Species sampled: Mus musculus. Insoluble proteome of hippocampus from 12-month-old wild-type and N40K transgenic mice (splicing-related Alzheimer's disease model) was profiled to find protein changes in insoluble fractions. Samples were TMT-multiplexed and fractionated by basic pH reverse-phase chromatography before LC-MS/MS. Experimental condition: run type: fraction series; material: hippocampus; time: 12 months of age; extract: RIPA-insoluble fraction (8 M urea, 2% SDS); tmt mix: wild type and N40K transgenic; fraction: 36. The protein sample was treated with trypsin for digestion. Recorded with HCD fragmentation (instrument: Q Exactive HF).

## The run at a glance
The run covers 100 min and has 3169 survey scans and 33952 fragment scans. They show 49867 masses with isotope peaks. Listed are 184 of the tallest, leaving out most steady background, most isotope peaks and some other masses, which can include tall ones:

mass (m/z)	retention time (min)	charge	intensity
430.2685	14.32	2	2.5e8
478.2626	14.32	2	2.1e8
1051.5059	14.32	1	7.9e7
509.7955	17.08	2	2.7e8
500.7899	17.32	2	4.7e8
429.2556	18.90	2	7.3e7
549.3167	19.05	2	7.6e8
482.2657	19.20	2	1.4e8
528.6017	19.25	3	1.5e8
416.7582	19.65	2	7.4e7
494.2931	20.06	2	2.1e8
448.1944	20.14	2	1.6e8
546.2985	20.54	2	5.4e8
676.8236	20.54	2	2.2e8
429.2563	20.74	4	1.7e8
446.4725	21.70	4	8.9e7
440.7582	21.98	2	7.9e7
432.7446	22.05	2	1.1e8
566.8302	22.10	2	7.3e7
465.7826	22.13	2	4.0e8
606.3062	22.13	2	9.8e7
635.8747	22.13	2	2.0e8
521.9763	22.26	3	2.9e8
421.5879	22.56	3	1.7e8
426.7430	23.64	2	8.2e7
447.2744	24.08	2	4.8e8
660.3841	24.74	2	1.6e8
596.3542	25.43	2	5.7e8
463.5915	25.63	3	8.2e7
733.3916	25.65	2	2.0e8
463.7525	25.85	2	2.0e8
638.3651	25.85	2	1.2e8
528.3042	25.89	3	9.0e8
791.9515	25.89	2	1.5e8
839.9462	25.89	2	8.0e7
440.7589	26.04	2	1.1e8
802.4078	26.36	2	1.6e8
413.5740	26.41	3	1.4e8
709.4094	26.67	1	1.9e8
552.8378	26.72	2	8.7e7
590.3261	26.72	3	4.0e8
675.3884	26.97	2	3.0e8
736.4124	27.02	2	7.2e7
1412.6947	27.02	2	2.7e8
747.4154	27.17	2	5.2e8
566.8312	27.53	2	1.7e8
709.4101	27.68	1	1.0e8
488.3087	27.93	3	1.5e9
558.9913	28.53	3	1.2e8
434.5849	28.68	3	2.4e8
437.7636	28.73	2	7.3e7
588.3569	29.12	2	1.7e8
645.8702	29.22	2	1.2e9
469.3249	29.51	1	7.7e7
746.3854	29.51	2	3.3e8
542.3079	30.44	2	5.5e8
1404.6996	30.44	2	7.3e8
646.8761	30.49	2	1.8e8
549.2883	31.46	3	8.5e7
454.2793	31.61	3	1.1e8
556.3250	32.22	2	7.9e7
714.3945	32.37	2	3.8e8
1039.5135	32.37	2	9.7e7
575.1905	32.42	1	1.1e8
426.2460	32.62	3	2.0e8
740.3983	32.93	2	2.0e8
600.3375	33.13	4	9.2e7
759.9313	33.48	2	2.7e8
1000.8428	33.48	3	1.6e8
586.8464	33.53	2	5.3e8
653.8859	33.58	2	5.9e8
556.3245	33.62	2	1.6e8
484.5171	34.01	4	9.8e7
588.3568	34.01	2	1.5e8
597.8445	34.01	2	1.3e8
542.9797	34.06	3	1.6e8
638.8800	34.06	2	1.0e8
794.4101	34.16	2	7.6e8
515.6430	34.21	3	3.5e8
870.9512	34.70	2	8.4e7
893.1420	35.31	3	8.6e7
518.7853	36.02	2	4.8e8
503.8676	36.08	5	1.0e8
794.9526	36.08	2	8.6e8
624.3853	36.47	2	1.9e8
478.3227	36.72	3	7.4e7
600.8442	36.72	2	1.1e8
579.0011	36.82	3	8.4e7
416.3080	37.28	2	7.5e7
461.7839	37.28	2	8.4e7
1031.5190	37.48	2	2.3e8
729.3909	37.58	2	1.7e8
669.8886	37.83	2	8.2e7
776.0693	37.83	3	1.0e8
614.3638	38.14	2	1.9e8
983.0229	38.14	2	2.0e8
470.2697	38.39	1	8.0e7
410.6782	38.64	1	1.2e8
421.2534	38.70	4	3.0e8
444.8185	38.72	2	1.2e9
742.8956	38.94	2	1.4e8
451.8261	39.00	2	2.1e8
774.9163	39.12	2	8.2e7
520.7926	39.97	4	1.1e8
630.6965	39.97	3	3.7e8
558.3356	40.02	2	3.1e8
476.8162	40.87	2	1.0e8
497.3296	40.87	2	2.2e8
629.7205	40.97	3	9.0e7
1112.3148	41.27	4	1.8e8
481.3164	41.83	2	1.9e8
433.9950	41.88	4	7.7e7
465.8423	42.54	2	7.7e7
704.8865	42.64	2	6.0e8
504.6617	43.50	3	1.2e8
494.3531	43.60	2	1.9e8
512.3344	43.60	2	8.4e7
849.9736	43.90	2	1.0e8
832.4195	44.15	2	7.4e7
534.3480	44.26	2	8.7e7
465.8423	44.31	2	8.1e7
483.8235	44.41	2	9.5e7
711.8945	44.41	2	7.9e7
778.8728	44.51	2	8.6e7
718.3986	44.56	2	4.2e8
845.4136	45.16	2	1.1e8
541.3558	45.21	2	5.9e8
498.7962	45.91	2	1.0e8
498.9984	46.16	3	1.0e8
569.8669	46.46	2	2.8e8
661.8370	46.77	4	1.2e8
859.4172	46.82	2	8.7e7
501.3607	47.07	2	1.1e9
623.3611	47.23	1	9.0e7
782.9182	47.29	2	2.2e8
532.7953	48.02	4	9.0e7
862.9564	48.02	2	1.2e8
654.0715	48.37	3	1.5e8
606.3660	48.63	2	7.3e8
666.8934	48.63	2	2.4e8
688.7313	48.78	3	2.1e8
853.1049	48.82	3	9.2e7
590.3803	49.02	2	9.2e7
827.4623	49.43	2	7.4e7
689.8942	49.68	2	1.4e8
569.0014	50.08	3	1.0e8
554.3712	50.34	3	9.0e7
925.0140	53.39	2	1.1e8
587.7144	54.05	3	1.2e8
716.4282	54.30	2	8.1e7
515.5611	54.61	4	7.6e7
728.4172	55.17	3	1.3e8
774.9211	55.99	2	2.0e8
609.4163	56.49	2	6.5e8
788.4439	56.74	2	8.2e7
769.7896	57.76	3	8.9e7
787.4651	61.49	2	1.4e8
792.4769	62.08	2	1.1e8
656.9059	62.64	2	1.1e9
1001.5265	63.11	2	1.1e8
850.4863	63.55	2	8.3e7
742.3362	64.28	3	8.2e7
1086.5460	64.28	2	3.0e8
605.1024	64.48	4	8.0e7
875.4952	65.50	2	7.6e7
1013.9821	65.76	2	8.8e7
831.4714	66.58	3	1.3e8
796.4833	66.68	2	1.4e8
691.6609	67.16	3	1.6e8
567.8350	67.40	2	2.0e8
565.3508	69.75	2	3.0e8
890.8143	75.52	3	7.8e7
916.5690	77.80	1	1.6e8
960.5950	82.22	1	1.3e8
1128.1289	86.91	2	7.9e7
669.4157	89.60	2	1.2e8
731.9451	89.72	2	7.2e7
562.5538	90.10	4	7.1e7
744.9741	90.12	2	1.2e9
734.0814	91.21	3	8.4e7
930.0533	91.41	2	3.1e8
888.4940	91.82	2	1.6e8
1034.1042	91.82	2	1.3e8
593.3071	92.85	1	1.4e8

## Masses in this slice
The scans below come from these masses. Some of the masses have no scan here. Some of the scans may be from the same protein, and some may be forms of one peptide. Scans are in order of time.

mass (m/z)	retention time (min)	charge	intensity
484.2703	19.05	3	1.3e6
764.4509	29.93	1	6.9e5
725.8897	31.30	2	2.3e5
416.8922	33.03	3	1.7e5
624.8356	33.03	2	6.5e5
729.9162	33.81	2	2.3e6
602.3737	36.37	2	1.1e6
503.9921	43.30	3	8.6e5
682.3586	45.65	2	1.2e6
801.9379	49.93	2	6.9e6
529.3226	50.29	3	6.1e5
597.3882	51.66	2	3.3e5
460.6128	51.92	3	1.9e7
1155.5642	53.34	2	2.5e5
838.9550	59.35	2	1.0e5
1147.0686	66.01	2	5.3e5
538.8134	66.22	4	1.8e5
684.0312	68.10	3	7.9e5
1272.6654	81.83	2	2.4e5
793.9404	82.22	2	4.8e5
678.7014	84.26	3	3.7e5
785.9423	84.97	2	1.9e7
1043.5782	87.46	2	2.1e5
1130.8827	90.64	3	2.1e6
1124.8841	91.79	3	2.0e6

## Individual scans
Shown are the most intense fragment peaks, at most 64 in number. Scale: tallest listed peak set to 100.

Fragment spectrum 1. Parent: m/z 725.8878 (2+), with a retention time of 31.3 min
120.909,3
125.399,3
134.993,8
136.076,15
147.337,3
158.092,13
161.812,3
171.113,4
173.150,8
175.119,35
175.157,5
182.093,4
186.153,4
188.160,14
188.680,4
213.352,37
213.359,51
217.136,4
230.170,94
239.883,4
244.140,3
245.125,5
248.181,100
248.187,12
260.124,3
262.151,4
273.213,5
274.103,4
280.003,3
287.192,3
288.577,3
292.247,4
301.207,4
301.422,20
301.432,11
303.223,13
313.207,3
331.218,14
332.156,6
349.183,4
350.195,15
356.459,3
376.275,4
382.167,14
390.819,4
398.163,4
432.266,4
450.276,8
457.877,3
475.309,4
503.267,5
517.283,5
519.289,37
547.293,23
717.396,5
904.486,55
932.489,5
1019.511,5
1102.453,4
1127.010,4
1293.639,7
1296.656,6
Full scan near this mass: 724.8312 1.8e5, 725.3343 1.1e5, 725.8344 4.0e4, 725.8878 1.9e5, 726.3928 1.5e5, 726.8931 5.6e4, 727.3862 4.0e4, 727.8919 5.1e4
Top hit: (tmt)-TTN(deam)GLTNGLSSR
Conf.: very strong
Source protein: Pleckstrin homology domain-containing family A member 6 (Plekha6, Q7TQG1)
Peak annotations: 158.092 y1-NH3; 175.119 y1; 230.170 tag ion; 244.140 y2-H2O; 245.125 y2-NH3; 262.151 y2; 274.103 int. TN(deam)G; 303.223 a1; 331.218 b1; 332.156 y3-NH3; 349.183 y3; 432.266 b2; 519.289 y5; 547.293 b3; 717.396 b5; 904.486 y9; 932.489 b7; 1019.511 y10

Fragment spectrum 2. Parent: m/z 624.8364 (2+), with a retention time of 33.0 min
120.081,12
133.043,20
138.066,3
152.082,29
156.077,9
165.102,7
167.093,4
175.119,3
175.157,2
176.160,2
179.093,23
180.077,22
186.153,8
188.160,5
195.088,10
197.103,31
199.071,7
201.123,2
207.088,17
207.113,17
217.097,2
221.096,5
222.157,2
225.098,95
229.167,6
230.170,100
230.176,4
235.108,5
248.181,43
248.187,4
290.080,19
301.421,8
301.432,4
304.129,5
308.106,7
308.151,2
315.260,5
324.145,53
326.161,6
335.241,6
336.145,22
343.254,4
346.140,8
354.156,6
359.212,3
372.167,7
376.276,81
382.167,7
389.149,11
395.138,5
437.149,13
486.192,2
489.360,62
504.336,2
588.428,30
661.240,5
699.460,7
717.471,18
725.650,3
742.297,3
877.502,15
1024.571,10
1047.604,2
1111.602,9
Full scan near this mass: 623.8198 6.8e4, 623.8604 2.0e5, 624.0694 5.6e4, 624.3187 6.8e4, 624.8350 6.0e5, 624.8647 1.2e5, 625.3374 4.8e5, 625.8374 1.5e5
Top hit: HSFC(cam)EVLK(tmt)
Conf.: very strong
Source protein: NADH-ubiquinone oxidoreductase 75 kDa subunit, mitochondrial (Ndufs1, Q91VD9)
Peak annotations: 120.081 imm. F; 133.043 imm. C(cam); 197.103 a2; 207.088 b2-H2O; 207.113 int. SF-CO; 217.097 int. SF-H2O; 225.098 b2; 230.170 tag ion; 235.108 int. SF; 290.080 int. C(cam)E; 308.106 int. FC(cam); 354.156 b3-H2O; 372.167 b3; 376.276 y1; 389.149 int. C(cam)EV; 395.138 int. SFC(cam); 437.149 int. FC(cam)E; 489.360 y2; 588.428 y3; 661.240 b5; 699.460 y4-H2O; 717.471 y4; 742.297 b6-H2O; 877.502 y5; 1024.571 y6; 1111.602 y7

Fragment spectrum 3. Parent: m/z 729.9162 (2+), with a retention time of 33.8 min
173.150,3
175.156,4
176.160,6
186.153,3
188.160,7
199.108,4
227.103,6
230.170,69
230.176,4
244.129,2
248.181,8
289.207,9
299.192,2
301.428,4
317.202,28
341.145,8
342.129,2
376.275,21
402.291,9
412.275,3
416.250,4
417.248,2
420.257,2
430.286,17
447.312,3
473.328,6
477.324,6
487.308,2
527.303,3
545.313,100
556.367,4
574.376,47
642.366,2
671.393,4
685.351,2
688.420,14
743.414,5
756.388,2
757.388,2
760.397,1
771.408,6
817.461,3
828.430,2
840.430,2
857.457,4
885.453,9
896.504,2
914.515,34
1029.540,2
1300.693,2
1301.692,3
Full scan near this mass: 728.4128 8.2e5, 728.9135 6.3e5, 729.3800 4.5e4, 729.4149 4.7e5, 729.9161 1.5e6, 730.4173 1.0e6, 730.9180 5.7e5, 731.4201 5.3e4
Top hit: (tmt)-SLDPEQPSK(tmt)
Conf.: moderate
Peak annotations: 199.108 int. PE-CO; 227.103 int. PE; 230.170 tag ion; 289.207 a1; 317.202 b1; 342.129 int. DPE; 376.275 y1; 402.291 a2; 412.275 b2-H2O; 430.286 b2; 527.303 b3-H2O; 545.313 b3; 642.366 b4; 671.393 y4-NH3; 688.420 y4; 743.414 a5; 771.408 b5; 817.461 y5; 896.504 y6-H2O; 914.515 y6; 1029.540 y7

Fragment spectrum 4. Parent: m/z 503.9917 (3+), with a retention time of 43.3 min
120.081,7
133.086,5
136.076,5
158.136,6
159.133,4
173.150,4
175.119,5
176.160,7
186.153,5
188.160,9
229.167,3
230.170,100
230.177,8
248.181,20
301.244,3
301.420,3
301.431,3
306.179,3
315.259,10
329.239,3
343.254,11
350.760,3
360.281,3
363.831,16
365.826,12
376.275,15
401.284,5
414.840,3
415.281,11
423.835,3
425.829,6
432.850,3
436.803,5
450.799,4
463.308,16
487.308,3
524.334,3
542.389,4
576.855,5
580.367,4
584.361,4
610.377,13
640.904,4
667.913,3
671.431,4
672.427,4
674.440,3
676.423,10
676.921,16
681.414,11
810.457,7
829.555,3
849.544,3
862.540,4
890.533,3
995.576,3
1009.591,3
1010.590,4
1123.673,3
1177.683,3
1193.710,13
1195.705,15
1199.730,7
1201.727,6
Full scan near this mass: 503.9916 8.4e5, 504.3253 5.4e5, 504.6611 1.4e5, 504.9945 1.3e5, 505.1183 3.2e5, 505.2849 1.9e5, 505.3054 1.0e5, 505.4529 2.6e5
Top hit: (tmt)-LK(tmt)EAFSK(tmt)
Conf.: very strong
Source protein: Aquaporin-4 (Aqp4, P55088)
Peak annotations: 120.081 imm. F; 230.170 tag ion; 315.259 a1; 343.254 b1; 350.760 b2++; 376.275 y1; 415.281 b3++; 450.799 b4++; 463.308 y2; 524.334 b5++; 584.361 y6++; 610.377 y3; 681.414 y4; 810.457 y5; 829.555 b3

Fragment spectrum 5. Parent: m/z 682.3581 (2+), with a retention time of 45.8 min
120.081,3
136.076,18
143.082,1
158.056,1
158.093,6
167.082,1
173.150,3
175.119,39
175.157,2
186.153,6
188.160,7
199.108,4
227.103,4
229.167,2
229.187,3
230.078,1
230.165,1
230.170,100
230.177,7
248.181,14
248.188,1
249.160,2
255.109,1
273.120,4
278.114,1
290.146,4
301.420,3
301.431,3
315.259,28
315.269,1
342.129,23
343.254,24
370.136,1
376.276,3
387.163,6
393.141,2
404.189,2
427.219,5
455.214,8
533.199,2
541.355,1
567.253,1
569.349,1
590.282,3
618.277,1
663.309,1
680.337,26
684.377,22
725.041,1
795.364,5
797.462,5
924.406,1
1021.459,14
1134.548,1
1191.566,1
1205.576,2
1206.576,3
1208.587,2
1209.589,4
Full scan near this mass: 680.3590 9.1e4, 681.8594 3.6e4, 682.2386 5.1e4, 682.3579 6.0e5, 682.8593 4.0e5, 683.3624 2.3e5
Top hit: (tmt)-LPEDLYNDR
Conf.: very strong
Source protein: Cytochrome b-c1 complex subunit 7 (Uqcrb, Q9D855)
Peak annotations: 136.076 imm. Y; 158.093 y1-NH3; 175.119 y1; 199.108 int. PE-CO; 227.103 int. PE; 230.078 int. ND; 230.170 tag ion; 273.120 y2-NH3; 278.114 int. YN; 290.146 y2; 315.259 a1; 342.129 int. PED; 343.254 b1; 387.163 y3-NH3; 393.141 int. YND; 404.189 y3; 455.214 int. PEDL; 541.355 a3; 567.253 y4; 569.349 b3; 618.277 int. PEDLY; 663.309 y5-NH3; 680.337 y5; 684.377 b4; 795.364 y6; 797.462 b5; 924.406 y7; 1021.459 y8

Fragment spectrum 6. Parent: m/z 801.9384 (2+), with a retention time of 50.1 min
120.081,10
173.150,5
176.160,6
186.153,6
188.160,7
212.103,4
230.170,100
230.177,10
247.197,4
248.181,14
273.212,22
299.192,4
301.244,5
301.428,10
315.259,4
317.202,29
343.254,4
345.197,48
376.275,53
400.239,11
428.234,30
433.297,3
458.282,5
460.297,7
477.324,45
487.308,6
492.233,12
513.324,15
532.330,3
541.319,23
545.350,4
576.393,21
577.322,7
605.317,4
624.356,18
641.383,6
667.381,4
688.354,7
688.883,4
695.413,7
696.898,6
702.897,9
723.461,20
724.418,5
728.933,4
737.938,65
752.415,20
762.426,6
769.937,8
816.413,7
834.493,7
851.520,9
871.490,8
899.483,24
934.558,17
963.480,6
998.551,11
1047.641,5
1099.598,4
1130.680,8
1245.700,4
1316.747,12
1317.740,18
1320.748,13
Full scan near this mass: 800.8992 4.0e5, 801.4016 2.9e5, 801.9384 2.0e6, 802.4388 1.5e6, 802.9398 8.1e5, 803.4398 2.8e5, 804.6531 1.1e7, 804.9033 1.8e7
Top hit: (tmt)-DM(ox)LM(ox)QFVTK(tmt)
Conf.: very strong
Source protein: Dynamin-1 (Dnm1, P39053)
Peak annotations: 120.081 imm. F; 230.170 tag ion; 317.202 a1; 345.197 b1; 376.275 y1; 428.234 b2-CH4SO; 460.297 y2-NH3; 477.324 y2; 492.233 b2; 541.319 b3-CH4SO; 576.393 y3; 577.322 a3; 605.317 b3; 688.354 b4-CH4SO; 723.461 y4; 769.937 precursor-CH4SO++; 816.413 b5-CH4SO; 834.493 y5-NH3; 851.520 y5; 934.558 y6-CH4SO; 963.480 b6-CH4SO; 998.551 y6; 1047.641 y7-CH4SO

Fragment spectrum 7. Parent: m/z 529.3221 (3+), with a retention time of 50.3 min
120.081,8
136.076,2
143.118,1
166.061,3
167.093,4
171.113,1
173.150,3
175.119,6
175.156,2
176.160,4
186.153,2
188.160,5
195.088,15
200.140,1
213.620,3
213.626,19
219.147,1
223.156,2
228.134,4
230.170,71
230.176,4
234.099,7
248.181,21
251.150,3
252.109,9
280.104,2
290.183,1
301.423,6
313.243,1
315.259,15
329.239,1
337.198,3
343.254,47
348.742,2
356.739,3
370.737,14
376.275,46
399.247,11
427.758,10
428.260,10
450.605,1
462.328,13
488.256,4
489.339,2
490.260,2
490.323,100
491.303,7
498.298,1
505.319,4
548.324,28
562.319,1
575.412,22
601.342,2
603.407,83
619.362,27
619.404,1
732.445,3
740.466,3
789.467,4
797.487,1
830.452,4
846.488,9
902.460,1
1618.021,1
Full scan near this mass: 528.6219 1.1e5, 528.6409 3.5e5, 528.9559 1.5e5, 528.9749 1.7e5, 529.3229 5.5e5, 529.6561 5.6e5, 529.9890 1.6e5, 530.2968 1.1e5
Top hit: (tmt)-LFIHGGLAGDK(tmt)
Conf.: very strong
Source protein: Rab9 effector protein with kelch motifs (Rabepk, Q8VCH5)
Peak annotations: 120.081 imm. F; 143.118 int. GL-CO; 167.093 int. HG-CO; 171.113 int. GL; 195.088 int. HG; 223.156 int. IH-CO; 228.134 int. GGL; 230.170 tag ion; 251.150 int. IH; 252.109 int. HGG; 315.259 a1; 343.254 b1; 370.737 b4++; 376.275 y1; 399.247 b5++; 427.758 b6++; 428.260 b6++ iso1; 462.328 a2; 490.323 b2; 491.303 y2; 548.324 y3; 575.412 a3; 603.407 b3; 619.362 y4; 732.445 y5; 740.466 b4; 789.467 y6; 797.487 b5; 846.488 y7

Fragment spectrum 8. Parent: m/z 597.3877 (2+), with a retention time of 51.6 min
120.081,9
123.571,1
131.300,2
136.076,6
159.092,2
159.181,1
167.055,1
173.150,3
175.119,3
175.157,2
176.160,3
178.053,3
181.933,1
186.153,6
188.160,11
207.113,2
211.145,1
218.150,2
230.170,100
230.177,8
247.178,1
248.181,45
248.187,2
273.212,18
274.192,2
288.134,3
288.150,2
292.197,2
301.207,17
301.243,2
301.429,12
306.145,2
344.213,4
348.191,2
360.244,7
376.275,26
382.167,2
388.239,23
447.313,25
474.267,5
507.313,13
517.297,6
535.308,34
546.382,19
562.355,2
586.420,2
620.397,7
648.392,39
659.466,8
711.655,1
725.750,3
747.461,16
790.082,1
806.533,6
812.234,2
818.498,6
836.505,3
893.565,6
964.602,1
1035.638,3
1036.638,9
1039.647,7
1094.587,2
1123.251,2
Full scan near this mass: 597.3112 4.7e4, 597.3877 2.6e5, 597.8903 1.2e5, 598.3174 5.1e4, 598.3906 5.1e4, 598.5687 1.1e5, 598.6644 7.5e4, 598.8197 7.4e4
Top hit: (tmt)-ASFLVAK(tmt)
Conf.: very strong
Source protein: Cytosolic carboxypeptidase 1 (Agtpbp1, Q641K1)
Peak annotations: 120.081 imm. F; 230.170 tag ion; 273.212 a1; 301.207 b1; 348.191 int. SFL; 360.244 a2; 376.275 y1; 388.239 b2; 447.313 y2; 507.313 a3; 517.297 b3-H2O; 535.308 b3; 546.382 y3; 620.397 a4; 648.392 b4; 659.466 y4; 747.461 b5; 806.533 y5; 818.498 b6; 893.565 y6

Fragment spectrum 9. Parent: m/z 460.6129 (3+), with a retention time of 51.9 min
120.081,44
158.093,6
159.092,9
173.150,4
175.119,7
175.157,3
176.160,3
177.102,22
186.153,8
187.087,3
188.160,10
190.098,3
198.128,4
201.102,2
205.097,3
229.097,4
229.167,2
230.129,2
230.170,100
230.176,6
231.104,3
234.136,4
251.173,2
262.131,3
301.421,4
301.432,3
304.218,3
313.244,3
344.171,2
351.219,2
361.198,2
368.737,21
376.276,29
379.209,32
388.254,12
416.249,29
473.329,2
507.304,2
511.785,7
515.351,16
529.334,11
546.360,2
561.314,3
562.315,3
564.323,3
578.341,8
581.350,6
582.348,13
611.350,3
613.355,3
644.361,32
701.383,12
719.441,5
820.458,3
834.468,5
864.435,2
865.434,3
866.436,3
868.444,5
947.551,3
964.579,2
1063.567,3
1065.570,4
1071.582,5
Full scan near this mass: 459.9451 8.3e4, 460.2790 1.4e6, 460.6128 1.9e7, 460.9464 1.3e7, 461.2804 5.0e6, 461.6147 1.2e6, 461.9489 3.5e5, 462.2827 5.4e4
Top hit: (tmt)-WLDGFRK(tmt)
Conf.: very strong
Source protein: Cytochrome b-c1 complex subunit 7 (Uqcrb, Q9D855)
Peak annotations: 120.081 imm. F; 159.092 imm. W; 177.102 int. GF-CO; 205.097 int. GF; 230.170 tag ion; 361.198 int. GFR; 368.737 y4++; 376.276 y1; 388.254 a1; 416.249 b1; 515.351 y2-NH3; 529.334 b2; 644.361 b3; 701.383 b4; 719.441 y4-NH3; 834.468 y5-NH3; 947.551 y6-NH3; 964.579 y6

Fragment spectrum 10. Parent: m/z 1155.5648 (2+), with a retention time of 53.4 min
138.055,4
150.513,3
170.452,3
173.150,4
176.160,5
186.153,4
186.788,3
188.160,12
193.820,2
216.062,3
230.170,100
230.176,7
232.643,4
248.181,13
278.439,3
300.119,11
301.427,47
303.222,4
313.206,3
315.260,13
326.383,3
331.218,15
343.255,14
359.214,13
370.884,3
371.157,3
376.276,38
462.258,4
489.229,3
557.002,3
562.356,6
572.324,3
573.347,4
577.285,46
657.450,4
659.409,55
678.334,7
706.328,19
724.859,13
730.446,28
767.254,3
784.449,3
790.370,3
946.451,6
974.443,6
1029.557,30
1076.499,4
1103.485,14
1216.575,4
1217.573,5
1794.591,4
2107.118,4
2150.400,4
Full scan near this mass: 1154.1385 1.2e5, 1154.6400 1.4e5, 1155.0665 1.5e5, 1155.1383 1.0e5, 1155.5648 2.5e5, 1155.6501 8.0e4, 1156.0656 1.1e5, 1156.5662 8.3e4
Top hit: (tmt)-TMDEM(ox)GQEIPSDAPWK(tmt) as its M+1 isotope
Conf.: very strong
Source protein: Amine oxidase [flavin-containing] B (Maob, Q8BW75)
Peak annotations: 230.170 tag ion; 300.119 int. PSD; 303.222 a1; 331.218 b1; 371.157 int. PSDA; 376.276 y1; 462.258 b2; 562.356 y2; 577.285 b3; 659.409 y3; 678.334 a4; 706.328 b4; 730.446 y4; 974.443 b7-CH4SO; 1029.557 y7; 1103.485 b8-CH4SO; 1216.575 b9-CH4SO; 1217.573 b9-CH4SO iso1

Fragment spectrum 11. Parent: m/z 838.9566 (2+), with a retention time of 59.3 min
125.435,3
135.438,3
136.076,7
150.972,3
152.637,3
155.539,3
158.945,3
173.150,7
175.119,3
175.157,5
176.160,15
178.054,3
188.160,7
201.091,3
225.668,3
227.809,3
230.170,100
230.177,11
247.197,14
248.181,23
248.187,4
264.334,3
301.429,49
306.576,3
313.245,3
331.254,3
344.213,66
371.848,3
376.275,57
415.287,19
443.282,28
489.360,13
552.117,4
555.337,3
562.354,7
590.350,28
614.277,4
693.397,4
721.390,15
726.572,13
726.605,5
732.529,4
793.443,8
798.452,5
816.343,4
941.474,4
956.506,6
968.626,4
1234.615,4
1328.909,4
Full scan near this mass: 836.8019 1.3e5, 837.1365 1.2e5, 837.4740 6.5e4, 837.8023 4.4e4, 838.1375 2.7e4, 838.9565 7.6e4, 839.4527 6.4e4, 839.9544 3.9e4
Top hit: (tmt)-NVFMYGC(cam)SIK(tmt)
Conf.: strong
Source protein: Cytosolic carboxypeptidase 1 (Agtpbp1, Q641K1)
Peak annotations: 136.076 imm. Y; 230.170 tag ion; 344.213 b1; 376.275 y1; 415.287 a2; 443.282 b2; 489.360 y2; 562.354 a3; 590.350 b3; 693.397 a4; 721.390 b4; 793.443 y5; 941.474 b6; 956.506 y6; 1234.615 y8

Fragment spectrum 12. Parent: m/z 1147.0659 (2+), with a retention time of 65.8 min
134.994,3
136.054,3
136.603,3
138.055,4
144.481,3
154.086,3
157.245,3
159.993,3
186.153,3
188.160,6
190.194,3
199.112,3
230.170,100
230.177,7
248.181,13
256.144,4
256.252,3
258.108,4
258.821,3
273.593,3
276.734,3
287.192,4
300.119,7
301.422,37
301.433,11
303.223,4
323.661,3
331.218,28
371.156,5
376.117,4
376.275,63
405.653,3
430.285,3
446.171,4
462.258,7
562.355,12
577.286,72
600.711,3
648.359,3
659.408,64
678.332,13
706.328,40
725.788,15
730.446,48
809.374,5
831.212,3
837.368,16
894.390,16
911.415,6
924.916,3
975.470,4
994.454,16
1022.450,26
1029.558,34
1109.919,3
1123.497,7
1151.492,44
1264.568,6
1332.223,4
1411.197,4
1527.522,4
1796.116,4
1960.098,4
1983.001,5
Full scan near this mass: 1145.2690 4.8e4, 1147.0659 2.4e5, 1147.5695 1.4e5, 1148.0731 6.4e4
Top hit: (tmt)-TMDEMGQEIPSDAPWK(tmt)
Conf.: very strong
Source protein: Amine oxidase [flavin-containing] B (Maob, Q8BW75)
Peak annotations: 230.170 tag ion; 258.108 int. QE; 300.119 int. PSD; 303.223 a1; 331.218 b1; 371.156 int. PSDA; 376.117 int. MDE; 376.275 y1; 446.171 int. EMGQ; 462.258 b2; 562.355 y2; 577.286 b3; 659.408 y3; 678.332 a4; 706.328 b4; 730.446 y4; 809.374 a5; 837.368 b5; 894.390 b6; 994.454 a7; 1022.450 b7; 1029.558 y7; 1123.497 a8; 1151.492 b8; 1264.568 b9

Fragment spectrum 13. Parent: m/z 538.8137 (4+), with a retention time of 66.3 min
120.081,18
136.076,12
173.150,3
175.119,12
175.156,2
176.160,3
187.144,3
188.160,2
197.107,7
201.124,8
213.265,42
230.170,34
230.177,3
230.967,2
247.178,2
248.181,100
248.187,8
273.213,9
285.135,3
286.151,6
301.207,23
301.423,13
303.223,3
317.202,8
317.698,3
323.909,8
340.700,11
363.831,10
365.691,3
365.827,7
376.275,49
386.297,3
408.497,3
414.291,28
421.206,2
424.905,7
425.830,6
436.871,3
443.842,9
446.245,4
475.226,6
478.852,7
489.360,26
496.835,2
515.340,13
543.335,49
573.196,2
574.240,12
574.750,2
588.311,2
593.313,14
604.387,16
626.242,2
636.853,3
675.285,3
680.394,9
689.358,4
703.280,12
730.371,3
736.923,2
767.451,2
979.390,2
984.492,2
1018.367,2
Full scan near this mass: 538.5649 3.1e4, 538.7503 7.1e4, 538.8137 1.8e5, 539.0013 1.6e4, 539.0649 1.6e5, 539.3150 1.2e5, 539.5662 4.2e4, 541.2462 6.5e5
Top hit: unidentified

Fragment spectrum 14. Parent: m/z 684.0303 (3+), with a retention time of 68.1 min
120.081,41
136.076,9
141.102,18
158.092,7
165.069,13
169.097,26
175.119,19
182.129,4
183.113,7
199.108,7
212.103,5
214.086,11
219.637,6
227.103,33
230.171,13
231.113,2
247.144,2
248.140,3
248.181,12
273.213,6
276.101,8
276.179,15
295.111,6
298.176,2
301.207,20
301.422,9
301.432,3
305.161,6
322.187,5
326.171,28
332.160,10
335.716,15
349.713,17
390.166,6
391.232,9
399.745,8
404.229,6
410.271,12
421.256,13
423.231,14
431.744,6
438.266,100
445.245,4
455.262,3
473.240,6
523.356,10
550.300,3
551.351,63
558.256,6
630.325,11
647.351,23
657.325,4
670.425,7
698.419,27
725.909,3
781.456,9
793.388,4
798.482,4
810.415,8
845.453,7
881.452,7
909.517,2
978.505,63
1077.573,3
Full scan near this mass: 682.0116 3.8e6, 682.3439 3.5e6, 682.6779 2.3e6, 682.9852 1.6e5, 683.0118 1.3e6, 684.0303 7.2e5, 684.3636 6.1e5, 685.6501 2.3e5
Top hit: (tmt)-AHLFM(ox)QVPAYPEVFR
Conf.: very strong
Source protein: Pleckstrin homology domain-containing family A member 6 (Plekha6, Q7TQG1)
Peak annotations: 120.081 imm. F; 136.076 imm. Y; 141.102 int. PA-CO; 158.092 y1-NH3; 169.097 int. PA; 175.119 y1; 199.108 int. PE-CO; 219.637 b2++; 227.103 int. PE; 230.171 tag ion; 247.144 int. VF; 273.213 a1; 276.101 int. M(ox)Q; 276.179 b3++; 295.111 int. FM(ox); 301.207 b1; 305.161 y2-NH3; 322.187 y2; 326.171 int. PEV; 332.160 int. PAY; 349.713 b4++; 390.166 int. YPE; 404.229 y3-NH3; 410.271 a2; 421.256 y3; 423.231 b5++; 438.266 b2; 473.240 int. PEVF; 523.356 a3; 550.300 y4; 551.351 b3; 558.256 int. PAYPE; 630.325 y5-NH3; 647.351 y5; 657.325 int. PAYPEV; 670.425 a4; 698.419 b4; 781.456 b5-CH4SO; 793.388 y6-NH3; 810.415 y6; 845.453 b5; 881.452 y7; 909.517 b6-CH4SO; 978.505 y8; 1077.573 y9

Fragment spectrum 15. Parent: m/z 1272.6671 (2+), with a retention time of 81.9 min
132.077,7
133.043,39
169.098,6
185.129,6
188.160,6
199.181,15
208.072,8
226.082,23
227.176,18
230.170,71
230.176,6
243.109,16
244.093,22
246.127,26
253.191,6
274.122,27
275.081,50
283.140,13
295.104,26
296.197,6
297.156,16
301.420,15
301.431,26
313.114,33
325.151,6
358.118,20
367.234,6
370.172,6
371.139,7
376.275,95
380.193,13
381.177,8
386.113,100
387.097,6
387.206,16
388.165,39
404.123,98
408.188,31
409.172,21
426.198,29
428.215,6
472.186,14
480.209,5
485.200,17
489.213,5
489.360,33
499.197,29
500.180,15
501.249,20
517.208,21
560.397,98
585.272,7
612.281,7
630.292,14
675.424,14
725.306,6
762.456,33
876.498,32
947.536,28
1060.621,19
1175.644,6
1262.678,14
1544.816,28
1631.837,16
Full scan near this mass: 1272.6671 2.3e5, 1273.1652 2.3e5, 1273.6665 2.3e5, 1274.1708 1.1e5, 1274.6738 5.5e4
Top hit: ENC(cam)LILAVSPANSDLANSDALK(tmt)
Conf.: very strong
Source protein: Dynamin-1 (Dnm1, P39053)
Peak annotations: 133.043 imm. C(cam); 169.098 int. PA; 185.129 int. LA; 199.181 int. LI-CO; 226.082 b2-H2O; 227.176 int. LI; 230.170 tag ion; 244.093 b2; 246.127 int. C(cam)L-CO; 274.122 int. C(cam)L; 275.081 int. NC(cam); 283.140 int. PAN; 370.172 int. SPAN; 376.275 y1; 386.113 b3-H2O; 387.097 b3-NH3; 387.206 int. C(cam)LI; 388.165 int. NC(cam)L; 404.123 b3; 485.200 int. PANSD; 489.213 a4; 489.360 y2; 499.197 b4-H2O; 500.180 b4-NH3; 501.249 int. NC(cam)LI; 517.208 b4; 560.397 y3; 612.281 b5-H2O; 630.292 b5; 675.424 y4; 762.456 y5; 876.498 y6; 947.536 y7; 1060.621 y8; 1175.644 y9; 1262.678 y10; 1544.816 y13; 1631.837 y14

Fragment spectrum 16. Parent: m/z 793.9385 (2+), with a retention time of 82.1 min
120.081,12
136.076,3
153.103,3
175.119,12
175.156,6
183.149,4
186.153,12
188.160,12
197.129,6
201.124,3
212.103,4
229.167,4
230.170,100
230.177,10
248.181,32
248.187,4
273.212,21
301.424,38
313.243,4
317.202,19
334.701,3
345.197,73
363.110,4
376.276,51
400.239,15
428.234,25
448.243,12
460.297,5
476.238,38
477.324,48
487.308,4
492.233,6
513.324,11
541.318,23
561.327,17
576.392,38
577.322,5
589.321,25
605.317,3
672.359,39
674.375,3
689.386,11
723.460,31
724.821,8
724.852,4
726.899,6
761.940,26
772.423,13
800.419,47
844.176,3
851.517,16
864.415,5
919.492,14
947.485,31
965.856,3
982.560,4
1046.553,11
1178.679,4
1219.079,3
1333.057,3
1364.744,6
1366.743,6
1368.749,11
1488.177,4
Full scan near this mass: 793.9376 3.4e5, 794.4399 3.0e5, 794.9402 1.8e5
Compared with scan 6, this peptide measures about 16.00 Da lighter. Recurring here: that scan's b1, y1, y2, y3, y4 and y5. Moved by the same mass: that scan's b2 to 476.238, b3 to 589.321.
Top hit: (tmt)-DMLM(ox)QFVTK(tmt)
Conf.: strong
Alternatives: (tmt)-DM(ox)LMQFVTK(tmt) (very weak)
Source protein: Dynamin-1 (Dnm1, P39053)
Peak annotations for the leading candidate: 120.081 imm. F; 230.170 tag ion; 317.202 a1; 345.197 b1; 376.276 y1; 448.243 a2; 460.297 y2-NH3; 476.238 b2; 477.324 y2; 561.327 a3; 576.392 y3; 589.321 b3; 672.359 b4-CH4SO; 723.460 y4; 761.940 precursor-CH4SO++; 800.419 b5-CH4SO; 851.517 y5; 864.415 b5; 947.485 b6-CH4SO; 1046.553 b7-CH4SO; 1178.679 y8-CH4SO

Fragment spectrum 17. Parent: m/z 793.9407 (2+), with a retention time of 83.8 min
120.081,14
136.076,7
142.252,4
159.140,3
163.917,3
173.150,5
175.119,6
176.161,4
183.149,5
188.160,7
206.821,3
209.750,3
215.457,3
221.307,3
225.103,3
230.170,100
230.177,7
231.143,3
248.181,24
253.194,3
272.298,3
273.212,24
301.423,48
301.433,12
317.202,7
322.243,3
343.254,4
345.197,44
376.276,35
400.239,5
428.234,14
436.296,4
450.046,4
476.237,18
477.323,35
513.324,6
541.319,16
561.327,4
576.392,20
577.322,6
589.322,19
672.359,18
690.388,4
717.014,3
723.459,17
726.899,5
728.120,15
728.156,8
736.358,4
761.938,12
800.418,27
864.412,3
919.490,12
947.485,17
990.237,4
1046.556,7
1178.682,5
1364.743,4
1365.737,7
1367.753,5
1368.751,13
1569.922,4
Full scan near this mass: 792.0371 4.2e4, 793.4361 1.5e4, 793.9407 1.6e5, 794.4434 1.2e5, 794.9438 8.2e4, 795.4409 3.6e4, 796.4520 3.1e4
Same precursor as scan 16, but 2 min later. Recurring here: scan 16's b1, b2, b3, b5, y1, y2, y3 and y4.
Top hit: (tmt)-DMLM(ox)QFVTK(tmt)
Conf.: very strong
Source protein: Dynamin-1 (Dnm1, P39053)
Peak annotations: 120.081 imm. F; 230.170 tag ion; 317.202 a1; 345.197 b1; 376.276 y1; 476.237 b2; 477.323 y2; 561.327 a3; 576.392 y3; 589.322 b3; 672.359 b4-CH4SO; 723.459 y4; 736.358 b4; 761.938 precursor-CH4SO++; 800.418 b5-CH4SO; 864.412 b5; 947.485 b6-CH4SO; 1046.556 b7-CH4SO; 1178.682 y8-CH4SO

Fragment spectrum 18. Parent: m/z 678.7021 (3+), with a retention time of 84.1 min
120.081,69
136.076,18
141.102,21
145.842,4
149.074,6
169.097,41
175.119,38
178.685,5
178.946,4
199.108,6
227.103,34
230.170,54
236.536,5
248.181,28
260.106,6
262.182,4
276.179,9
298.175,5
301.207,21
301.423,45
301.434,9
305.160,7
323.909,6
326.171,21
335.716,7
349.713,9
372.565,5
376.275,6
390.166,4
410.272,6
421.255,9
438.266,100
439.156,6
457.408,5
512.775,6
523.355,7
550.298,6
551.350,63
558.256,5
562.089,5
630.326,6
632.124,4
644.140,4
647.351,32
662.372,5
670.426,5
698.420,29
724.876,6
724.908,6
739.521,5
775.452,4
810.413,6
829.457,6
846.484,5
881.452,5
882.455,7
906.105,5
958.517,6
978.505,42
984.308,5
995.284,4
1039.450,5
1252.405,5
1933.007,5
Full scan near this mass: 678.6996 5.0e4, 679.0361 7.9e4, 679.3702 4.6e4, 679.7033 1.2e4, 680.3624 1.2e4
Compared with scan 14, the neutral mass is about 15.98 Da lighter. Recurring here: that scan's b4++, y1, y3, y4, y5, y6, y7 and y8. Shifted by that mass: scan 14's b5 to 829.457.
Top hit: (tmt)-AHLFMQVPAYPEVFR
Conf.: very strong
Source protein: Pleckstrin homology domain-containing family A member 6 (Plekha6, Q7TQG1)
Peak annotations: 120.081 imm. F; 136.076 imm. Y; 141.102 int. PA-CO; 169.097 int. PA; 175.119 y1; 199.108 int. PE-CO; 227.103 int. PE; 230.170 tag ion; 260.106 int. MQ; 276.179 b3++; 301.207 b1; 305.160 y2-NH3; 326.171 int. PEV; 349.713 b4++; 390.166 int. YPE; 410.272 a2; 421.255 y3; 438.266 b2; 523.355 a3; 550.298 y4; 551.350 b3; 558.256 int. PAYPE; 630.326 y5-NH3; 647.351 y5; 670.426 a4; 698.420 b4; 810.413 y6; 829.457 b5; 881.452 y7; 978.505 y8

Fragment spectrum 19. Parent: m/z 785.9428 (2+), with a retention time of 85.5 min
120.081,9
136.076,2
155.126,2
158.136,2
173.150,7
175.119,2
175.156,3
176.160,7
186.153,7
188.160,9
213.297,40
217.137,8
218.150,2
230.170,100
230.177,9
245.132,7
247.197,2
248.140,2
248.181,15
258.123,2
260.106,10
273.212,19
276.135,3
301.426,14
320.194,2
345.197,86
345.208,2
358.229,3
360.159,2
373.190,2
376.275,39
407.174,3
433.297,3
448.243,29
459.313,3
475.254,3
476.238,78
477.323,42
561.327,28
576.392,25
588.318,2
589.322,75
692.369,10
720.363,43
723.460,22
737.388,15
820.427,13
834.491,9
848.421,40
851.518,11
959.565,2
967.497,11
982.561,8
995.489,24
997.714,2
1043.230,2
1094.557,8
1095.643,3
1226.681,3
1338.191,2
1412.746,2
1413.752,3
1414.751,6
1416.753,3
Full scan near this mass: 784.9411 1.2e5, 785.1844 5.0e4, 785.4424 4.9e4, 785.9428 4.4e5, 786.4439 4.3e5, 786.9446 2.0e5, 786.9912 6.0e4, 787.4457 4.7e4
Compared with scan 16, this peptide measures about 15.99 Da lighter. Recurring here: scan 16's b1, b2, b3, y1, y2, y3, y4 and y5. Shifted by that mass: scan 16's b5 to 848.421.
Top hit: (tmt)-DMLMQFVTK(tmt)
Conf.: very strong
Source protein: Dynamin-1 (Dnm1, P39053)
Peak annotations: 120.081 imm. F; 217.137 int. ML-CO; 230.170 tag ion; 245.132 int. ML; 248.140 int. QF-CO; 260.106 int. MQ; 276.135 int. QF; 345.197 b1; 373.190 int. LMQ; 376.275 y1; 407.174 int. MQF; 448.243 a2; 459.313 y2-H2O; 476.238 b2; 477.323 y2; 561.327 a3; 576.392 y3; 589.322 b3; 692.369 a4; 720.363 b4; 723.460 y4; 820.427 a5; 834.491 y5-NH3; 848.421 b5; 851.518 y5; 967.497 a6; 982.561 y6; 995.489 b6; 1094.557 b7; 1095.643 y7; 1226.681 y8

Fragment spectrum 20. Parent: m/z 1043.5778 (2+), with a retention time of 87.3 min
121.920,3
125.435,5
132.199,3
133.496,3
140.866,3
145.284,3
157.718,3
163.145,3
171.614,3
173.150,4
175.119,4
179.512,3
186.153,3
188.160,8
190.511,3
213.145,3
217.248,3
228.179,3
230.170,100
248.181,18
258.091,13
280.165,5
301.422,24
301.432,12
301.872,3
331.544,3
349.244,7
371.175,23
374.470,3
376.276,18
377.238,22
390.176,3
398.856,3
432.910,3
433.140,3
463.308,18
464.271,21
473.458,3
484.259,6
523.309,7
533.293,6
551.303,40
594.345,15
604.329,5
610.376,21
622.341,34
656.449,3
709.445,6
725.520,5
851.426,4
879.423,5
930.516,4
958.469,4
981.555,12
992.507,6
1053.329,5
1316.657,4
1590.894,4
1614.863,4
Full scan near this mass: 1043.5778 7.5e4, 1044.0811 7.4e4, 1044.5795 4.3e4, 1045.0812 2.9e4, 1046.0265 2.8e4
Top hit: (tmt)-FSSAPC(cam)LLGSQVFSK(tmt)
Conf.: very strong
Source protein: E3 ubiquitin-protein ligase TRIM35 (Trim35, Q8C006)
Peak annotations: 230.170 tag ion; 258.091 int. PC(cam); 349.244 a1; 371.175 int. PC(cam)L; 376.276 y1; 377.238 b1; 463.308 y2; 464.271 b2; 484.259 int. PC(cam)LL; 523.309 a3; 533.293 b3-H2O; 551.303 b3; 594.345 a4; 604.329 b4-H2O; 610.376 y3; 622.341 b4; 709.445 y4; 851.426 a6; 879.423 b6; 981.555 y7; 992.507 b7

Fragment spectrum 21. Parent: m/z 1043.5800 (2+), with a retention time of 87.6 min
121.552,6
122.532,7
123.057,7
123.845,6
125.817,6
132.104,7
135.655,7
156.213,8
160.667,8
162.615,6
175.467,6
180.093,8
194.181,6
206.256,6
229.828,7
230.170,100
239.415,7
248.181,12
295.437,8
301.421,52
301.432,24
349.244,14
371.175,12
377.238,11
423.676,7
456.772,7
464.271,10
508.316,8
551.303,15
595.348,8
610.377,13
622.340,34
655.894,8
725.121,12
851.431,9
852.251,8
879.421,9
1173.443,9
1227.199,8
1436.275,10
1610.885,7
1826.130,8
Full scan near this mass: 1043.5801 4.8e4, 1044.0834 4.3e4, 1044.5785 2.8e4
Same precursor as scan 20 and at about the same time. Recurring here: scan 20's b1, b2, b3, b4, b6 and y3.
Top hit: (tmt)-FSSAPC(cam)LLGSQVFSK(tmt)
Conf.: strong
Source protein: E3 ubiquitin-protein ligase TRIM35 (Trim35, Q8C006)
Peak annotations: 230.170 tag ion; 349.244 a1; 371.175 int. PC(cam)L; 377.238 b1; 464.271 b2; 551.303 b3; 610.377 y3; 622.340 b4; 851.431 a6; 879.421 b6

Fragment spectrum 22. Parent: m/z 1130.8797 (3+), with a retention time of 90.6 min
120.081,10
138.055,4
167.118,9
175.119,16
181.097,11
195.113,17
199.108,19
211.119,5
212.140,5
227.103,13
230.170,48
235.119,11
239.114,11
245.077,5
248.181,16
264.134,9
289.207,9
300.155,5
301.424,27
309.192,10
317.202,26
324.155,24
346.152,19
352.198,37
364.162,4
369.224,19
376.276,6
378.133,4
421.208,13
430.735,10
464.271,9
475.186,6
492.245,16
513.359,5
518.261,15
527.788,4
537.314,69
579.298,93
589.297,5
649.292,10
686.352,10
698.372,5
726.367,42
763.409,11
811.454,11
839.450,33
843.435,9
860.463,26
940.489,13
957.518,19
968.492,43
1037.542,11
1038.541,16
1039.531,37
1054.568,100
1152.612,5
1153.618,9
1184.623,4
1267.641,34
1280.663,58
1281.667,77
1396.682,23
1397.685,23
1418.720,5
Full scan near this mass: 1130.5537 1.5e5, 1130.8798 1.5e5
Top hit: (tmt)-SFDFLEALDEPTM(ox)ETHPEPPPPEPAPPR as its M+2 isotope
Conf.: moderate
Alternatives: (tmt)-SFDFLEALDEP(ox)TMETHPEPPPPEPAPPR as its M+2 isotope (very weak)
Source protein: Apical junction component 1 homolog (Ajm1, A2AJA9)
Peak annotations for the leading candidate: 120.081 imm. F; 167.118 int. PP-CO; 175.119 y1; 181.097 int. PT-H2O; 195.113 int. PP; 199.108 int. PT; 211.119 int. TH-CO; 227.103 int. EP; 230.170 tag ion; 235.119 int. HP; 239.114 int. TH; 245.077 int. DE; 289.207 a1; 300.155 int. ALD; 317.202 b1; 324.155 int. PEP; 346.152 int. HPE-H2O; 352.198 y3-NH3; 364.162 int. HPE; 369.224 y3; 378.133 int. TM(ox)E; 421.208 int. PEPP; 430.735 y8++; 464.271 b2; 475.186 int. EPTM(ox); 492.245 int. PPEPA; 518.261 int. PEPPP; 527.788 y10++; 537.314 y5; 579.298 b3; 589.297 int. PPPEPA; 698.372 a4; 726.367 b4; 763.409 y7; 811.454 a5; 839.450 b5; 843.435 y8-NH3; 860.463 y8; 940.489 y9-NH3; 957.518 y9; 968.492 b6; 1037.542 y10-NH3; 1038.541 y10-NH3 iso1; 1039.531 b7; 1054.568 y10; 1152.612 b8; 1153.618 b8 iso1; 1267.641 b9; 1280.663 y12; 1281.667 y12 iso1; 1396.682 b10; 1397.685 b10 iso1

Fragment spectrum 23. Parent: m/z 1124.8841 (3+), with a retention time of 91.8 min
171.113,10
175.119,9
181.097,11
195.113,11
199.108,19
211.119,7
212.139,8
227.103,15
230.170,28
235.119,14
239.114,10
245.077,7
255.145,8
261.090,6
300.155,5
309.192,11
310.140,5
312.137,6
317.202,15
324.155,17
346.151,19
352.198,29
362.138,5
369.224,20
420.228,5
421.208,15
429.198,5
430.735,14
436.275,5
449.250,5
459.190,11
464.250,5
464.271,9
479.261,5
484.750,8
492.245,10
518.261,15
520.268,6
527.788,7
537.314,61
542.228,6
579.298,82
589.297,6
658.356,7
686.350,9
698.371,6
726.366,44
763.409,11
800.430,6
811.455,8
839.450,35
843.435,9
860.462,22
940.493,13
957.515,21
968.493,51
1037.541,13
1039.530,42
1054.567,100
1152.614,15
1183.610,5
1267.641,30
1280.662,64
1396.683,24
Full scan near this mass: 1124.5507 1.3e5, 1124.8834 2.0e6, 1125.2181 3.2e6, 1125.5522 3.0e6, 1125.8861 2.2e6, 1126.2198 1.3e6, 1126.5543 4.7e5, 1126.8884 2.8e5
Top hit: (tmt)-SFDFLEALDEPTMETHPEPPPPEPAPPR
Conf.: very strong
Source protein: Apical junction component 1 homolog (Ajm1, A2AJA9)
Peak annotations: 171.113 int. PT-CO; 175.119 y1; 181.097 int. PT-H2O; 195.113 int. PP; 199.108 int. PT; 211.119 int. TH-CO; 227.103 int. EP; 230.170 tag ion; 235.119 int. HP; 239.114 int. TH; 245.077 int. DE; 255.145 y2-NH3; 261.090 int. ME; 300.155 int. ALD; 317.202 b1; 324.155 int. PEP; 352.198 y3-NH3; 362.138 int. TME; 369.224 y3; 421.208 int. PEPP; 429.198 int. EALD; 430.735 y8++; 436.275 a2; 459.190 int. EPTM; 464.271 b2; 479.261 y9++; 492.245 int. PPEPA; 518.261 int. PEPPP; 527.788 y10++; 537.314 y5; 579.298 b3; 589.297 int. PPPEPA; 698.371 a4; 726.366 b4; 763.409 y7; 811.455 a5; 839.450 b5; 843.435 y8-NH3; 860.462 y8; 940.493 y9-NH3; 957.515 y9; 968.493 b6; 1037.541 y10-NH3; 1039.530 b7; 1054.567 y10; 1152.614 b8; 1183.610 y11; 1267.641 b9; 1280.662 y12; 1396.683 b10

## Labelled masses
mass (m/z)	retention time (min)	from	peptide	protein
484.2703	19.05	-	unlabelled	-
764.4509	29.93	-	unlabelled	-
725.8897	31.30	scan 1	(tmt)-TTN(deam)GLTNGLSSR	Plekha6
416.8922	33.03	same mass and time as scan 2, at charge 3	HSFC(cam)EVLK(tmt)	Ndufs1
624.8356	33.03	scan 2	HSFC(cam)EVLK(tmt)	Ndufs1
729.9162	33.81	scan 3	(tmt)-SLDPEQPSK(tmt) (uncertain)	-
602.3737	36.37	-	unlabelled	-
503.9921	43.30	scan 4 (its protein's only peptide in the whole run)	(tmt)-LK(tmt)EAFSK(tmt)	Aqp4 (rests on one peptide)
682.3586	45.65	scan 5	(tmt)-LPEDLYNDR	Uqcrb
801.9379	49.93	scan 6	(tmt)-DM(ox)LM(ox)QFVTK(tmt)	Dnm1
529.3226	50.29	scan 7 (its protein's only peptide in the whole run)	(tmt)-LFIHGGLAGDK(tmt)	Rabepk (rests on one peptide)
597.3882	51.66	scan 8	(tmt)-ASFLVAK(tmt)	Agtpbp1
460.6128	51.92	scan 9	(tmt)-WLDGFRK(tmt)	Uqcrb
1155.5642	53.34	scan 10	(tmt)-TMDEM(ox)GQEIPSDAPWK(tmt) as its M+1 isotope	Maob
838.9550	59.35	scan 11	(tmt)-NVFMYGC(cam)SIK(tmt)	Agtpbp1
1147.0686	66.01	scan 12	(tmt)-TMDEMGQEIPSDAPWK(tmt)	Maob
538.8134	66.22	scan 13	unlabelled	-
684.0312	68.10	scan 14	(tmt)-AHLFM(ox)QVPAYPEVFR	Plekha6
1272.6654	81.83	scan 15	ENC(cam)LILAVSPANSDLANSDALK(tmt)	Dnm1
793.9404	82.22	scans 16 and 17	(tmt)-DMLM(ox)QFVTK(tmt)	Dnm1
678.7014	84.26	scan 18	(tmt)-AHLFMQVPAYPEVFR	Plekha6
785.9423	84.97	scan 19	(tmt)-DMLMQFVTK(tmt)	Dnm1
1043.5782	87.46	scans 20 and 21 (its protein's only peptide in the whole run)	(tmt)-FSSAPC(cam)LLGSQVFSK(tmt)	Trim35 (rests on one peptide)
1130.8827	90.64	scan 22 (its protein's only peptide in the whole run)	(tmt)-SFDFLEALDEPTM(ox)ETHPEPPPPEPAPPR as its M+2 isotope (site uncertain)	Ajm1 (rests on one peptide)
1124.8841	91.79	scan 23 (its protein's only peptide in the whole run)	(tmt)-SFDFLEALDEPTMETHPEPPPPEPAPPR	Ajm1 (rests on one peptide)

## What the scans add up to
- Scans 1, 14 and 18: 2 peptides of Pleckstrin homology domain-containing family A member 6 (Plekha6, Q7TQG1). These scans cover residues 577-591 and 916-927 of its 1173 residues.
- Scans 5 and 9: 2 peptides of Cytochrome b-c1 complex subunit 7 (Uqcrb, Q9D855). These scans cover residues 13-19 and 51-59 of its 111 residues.
- Scans 6, 15, 16, 17 and 19: 2 peptides of Dynamin-1 (Dnm1, P39053). These scans cover residues 158-188 of its 867 residues.
- Scans 8 and 11: 2 peptides of Cytosolic carboxypeptidase 1 (Agtpbp1, Q641K1). These scans cover residues 102-108 and 1016-1025 of its 1218 residues.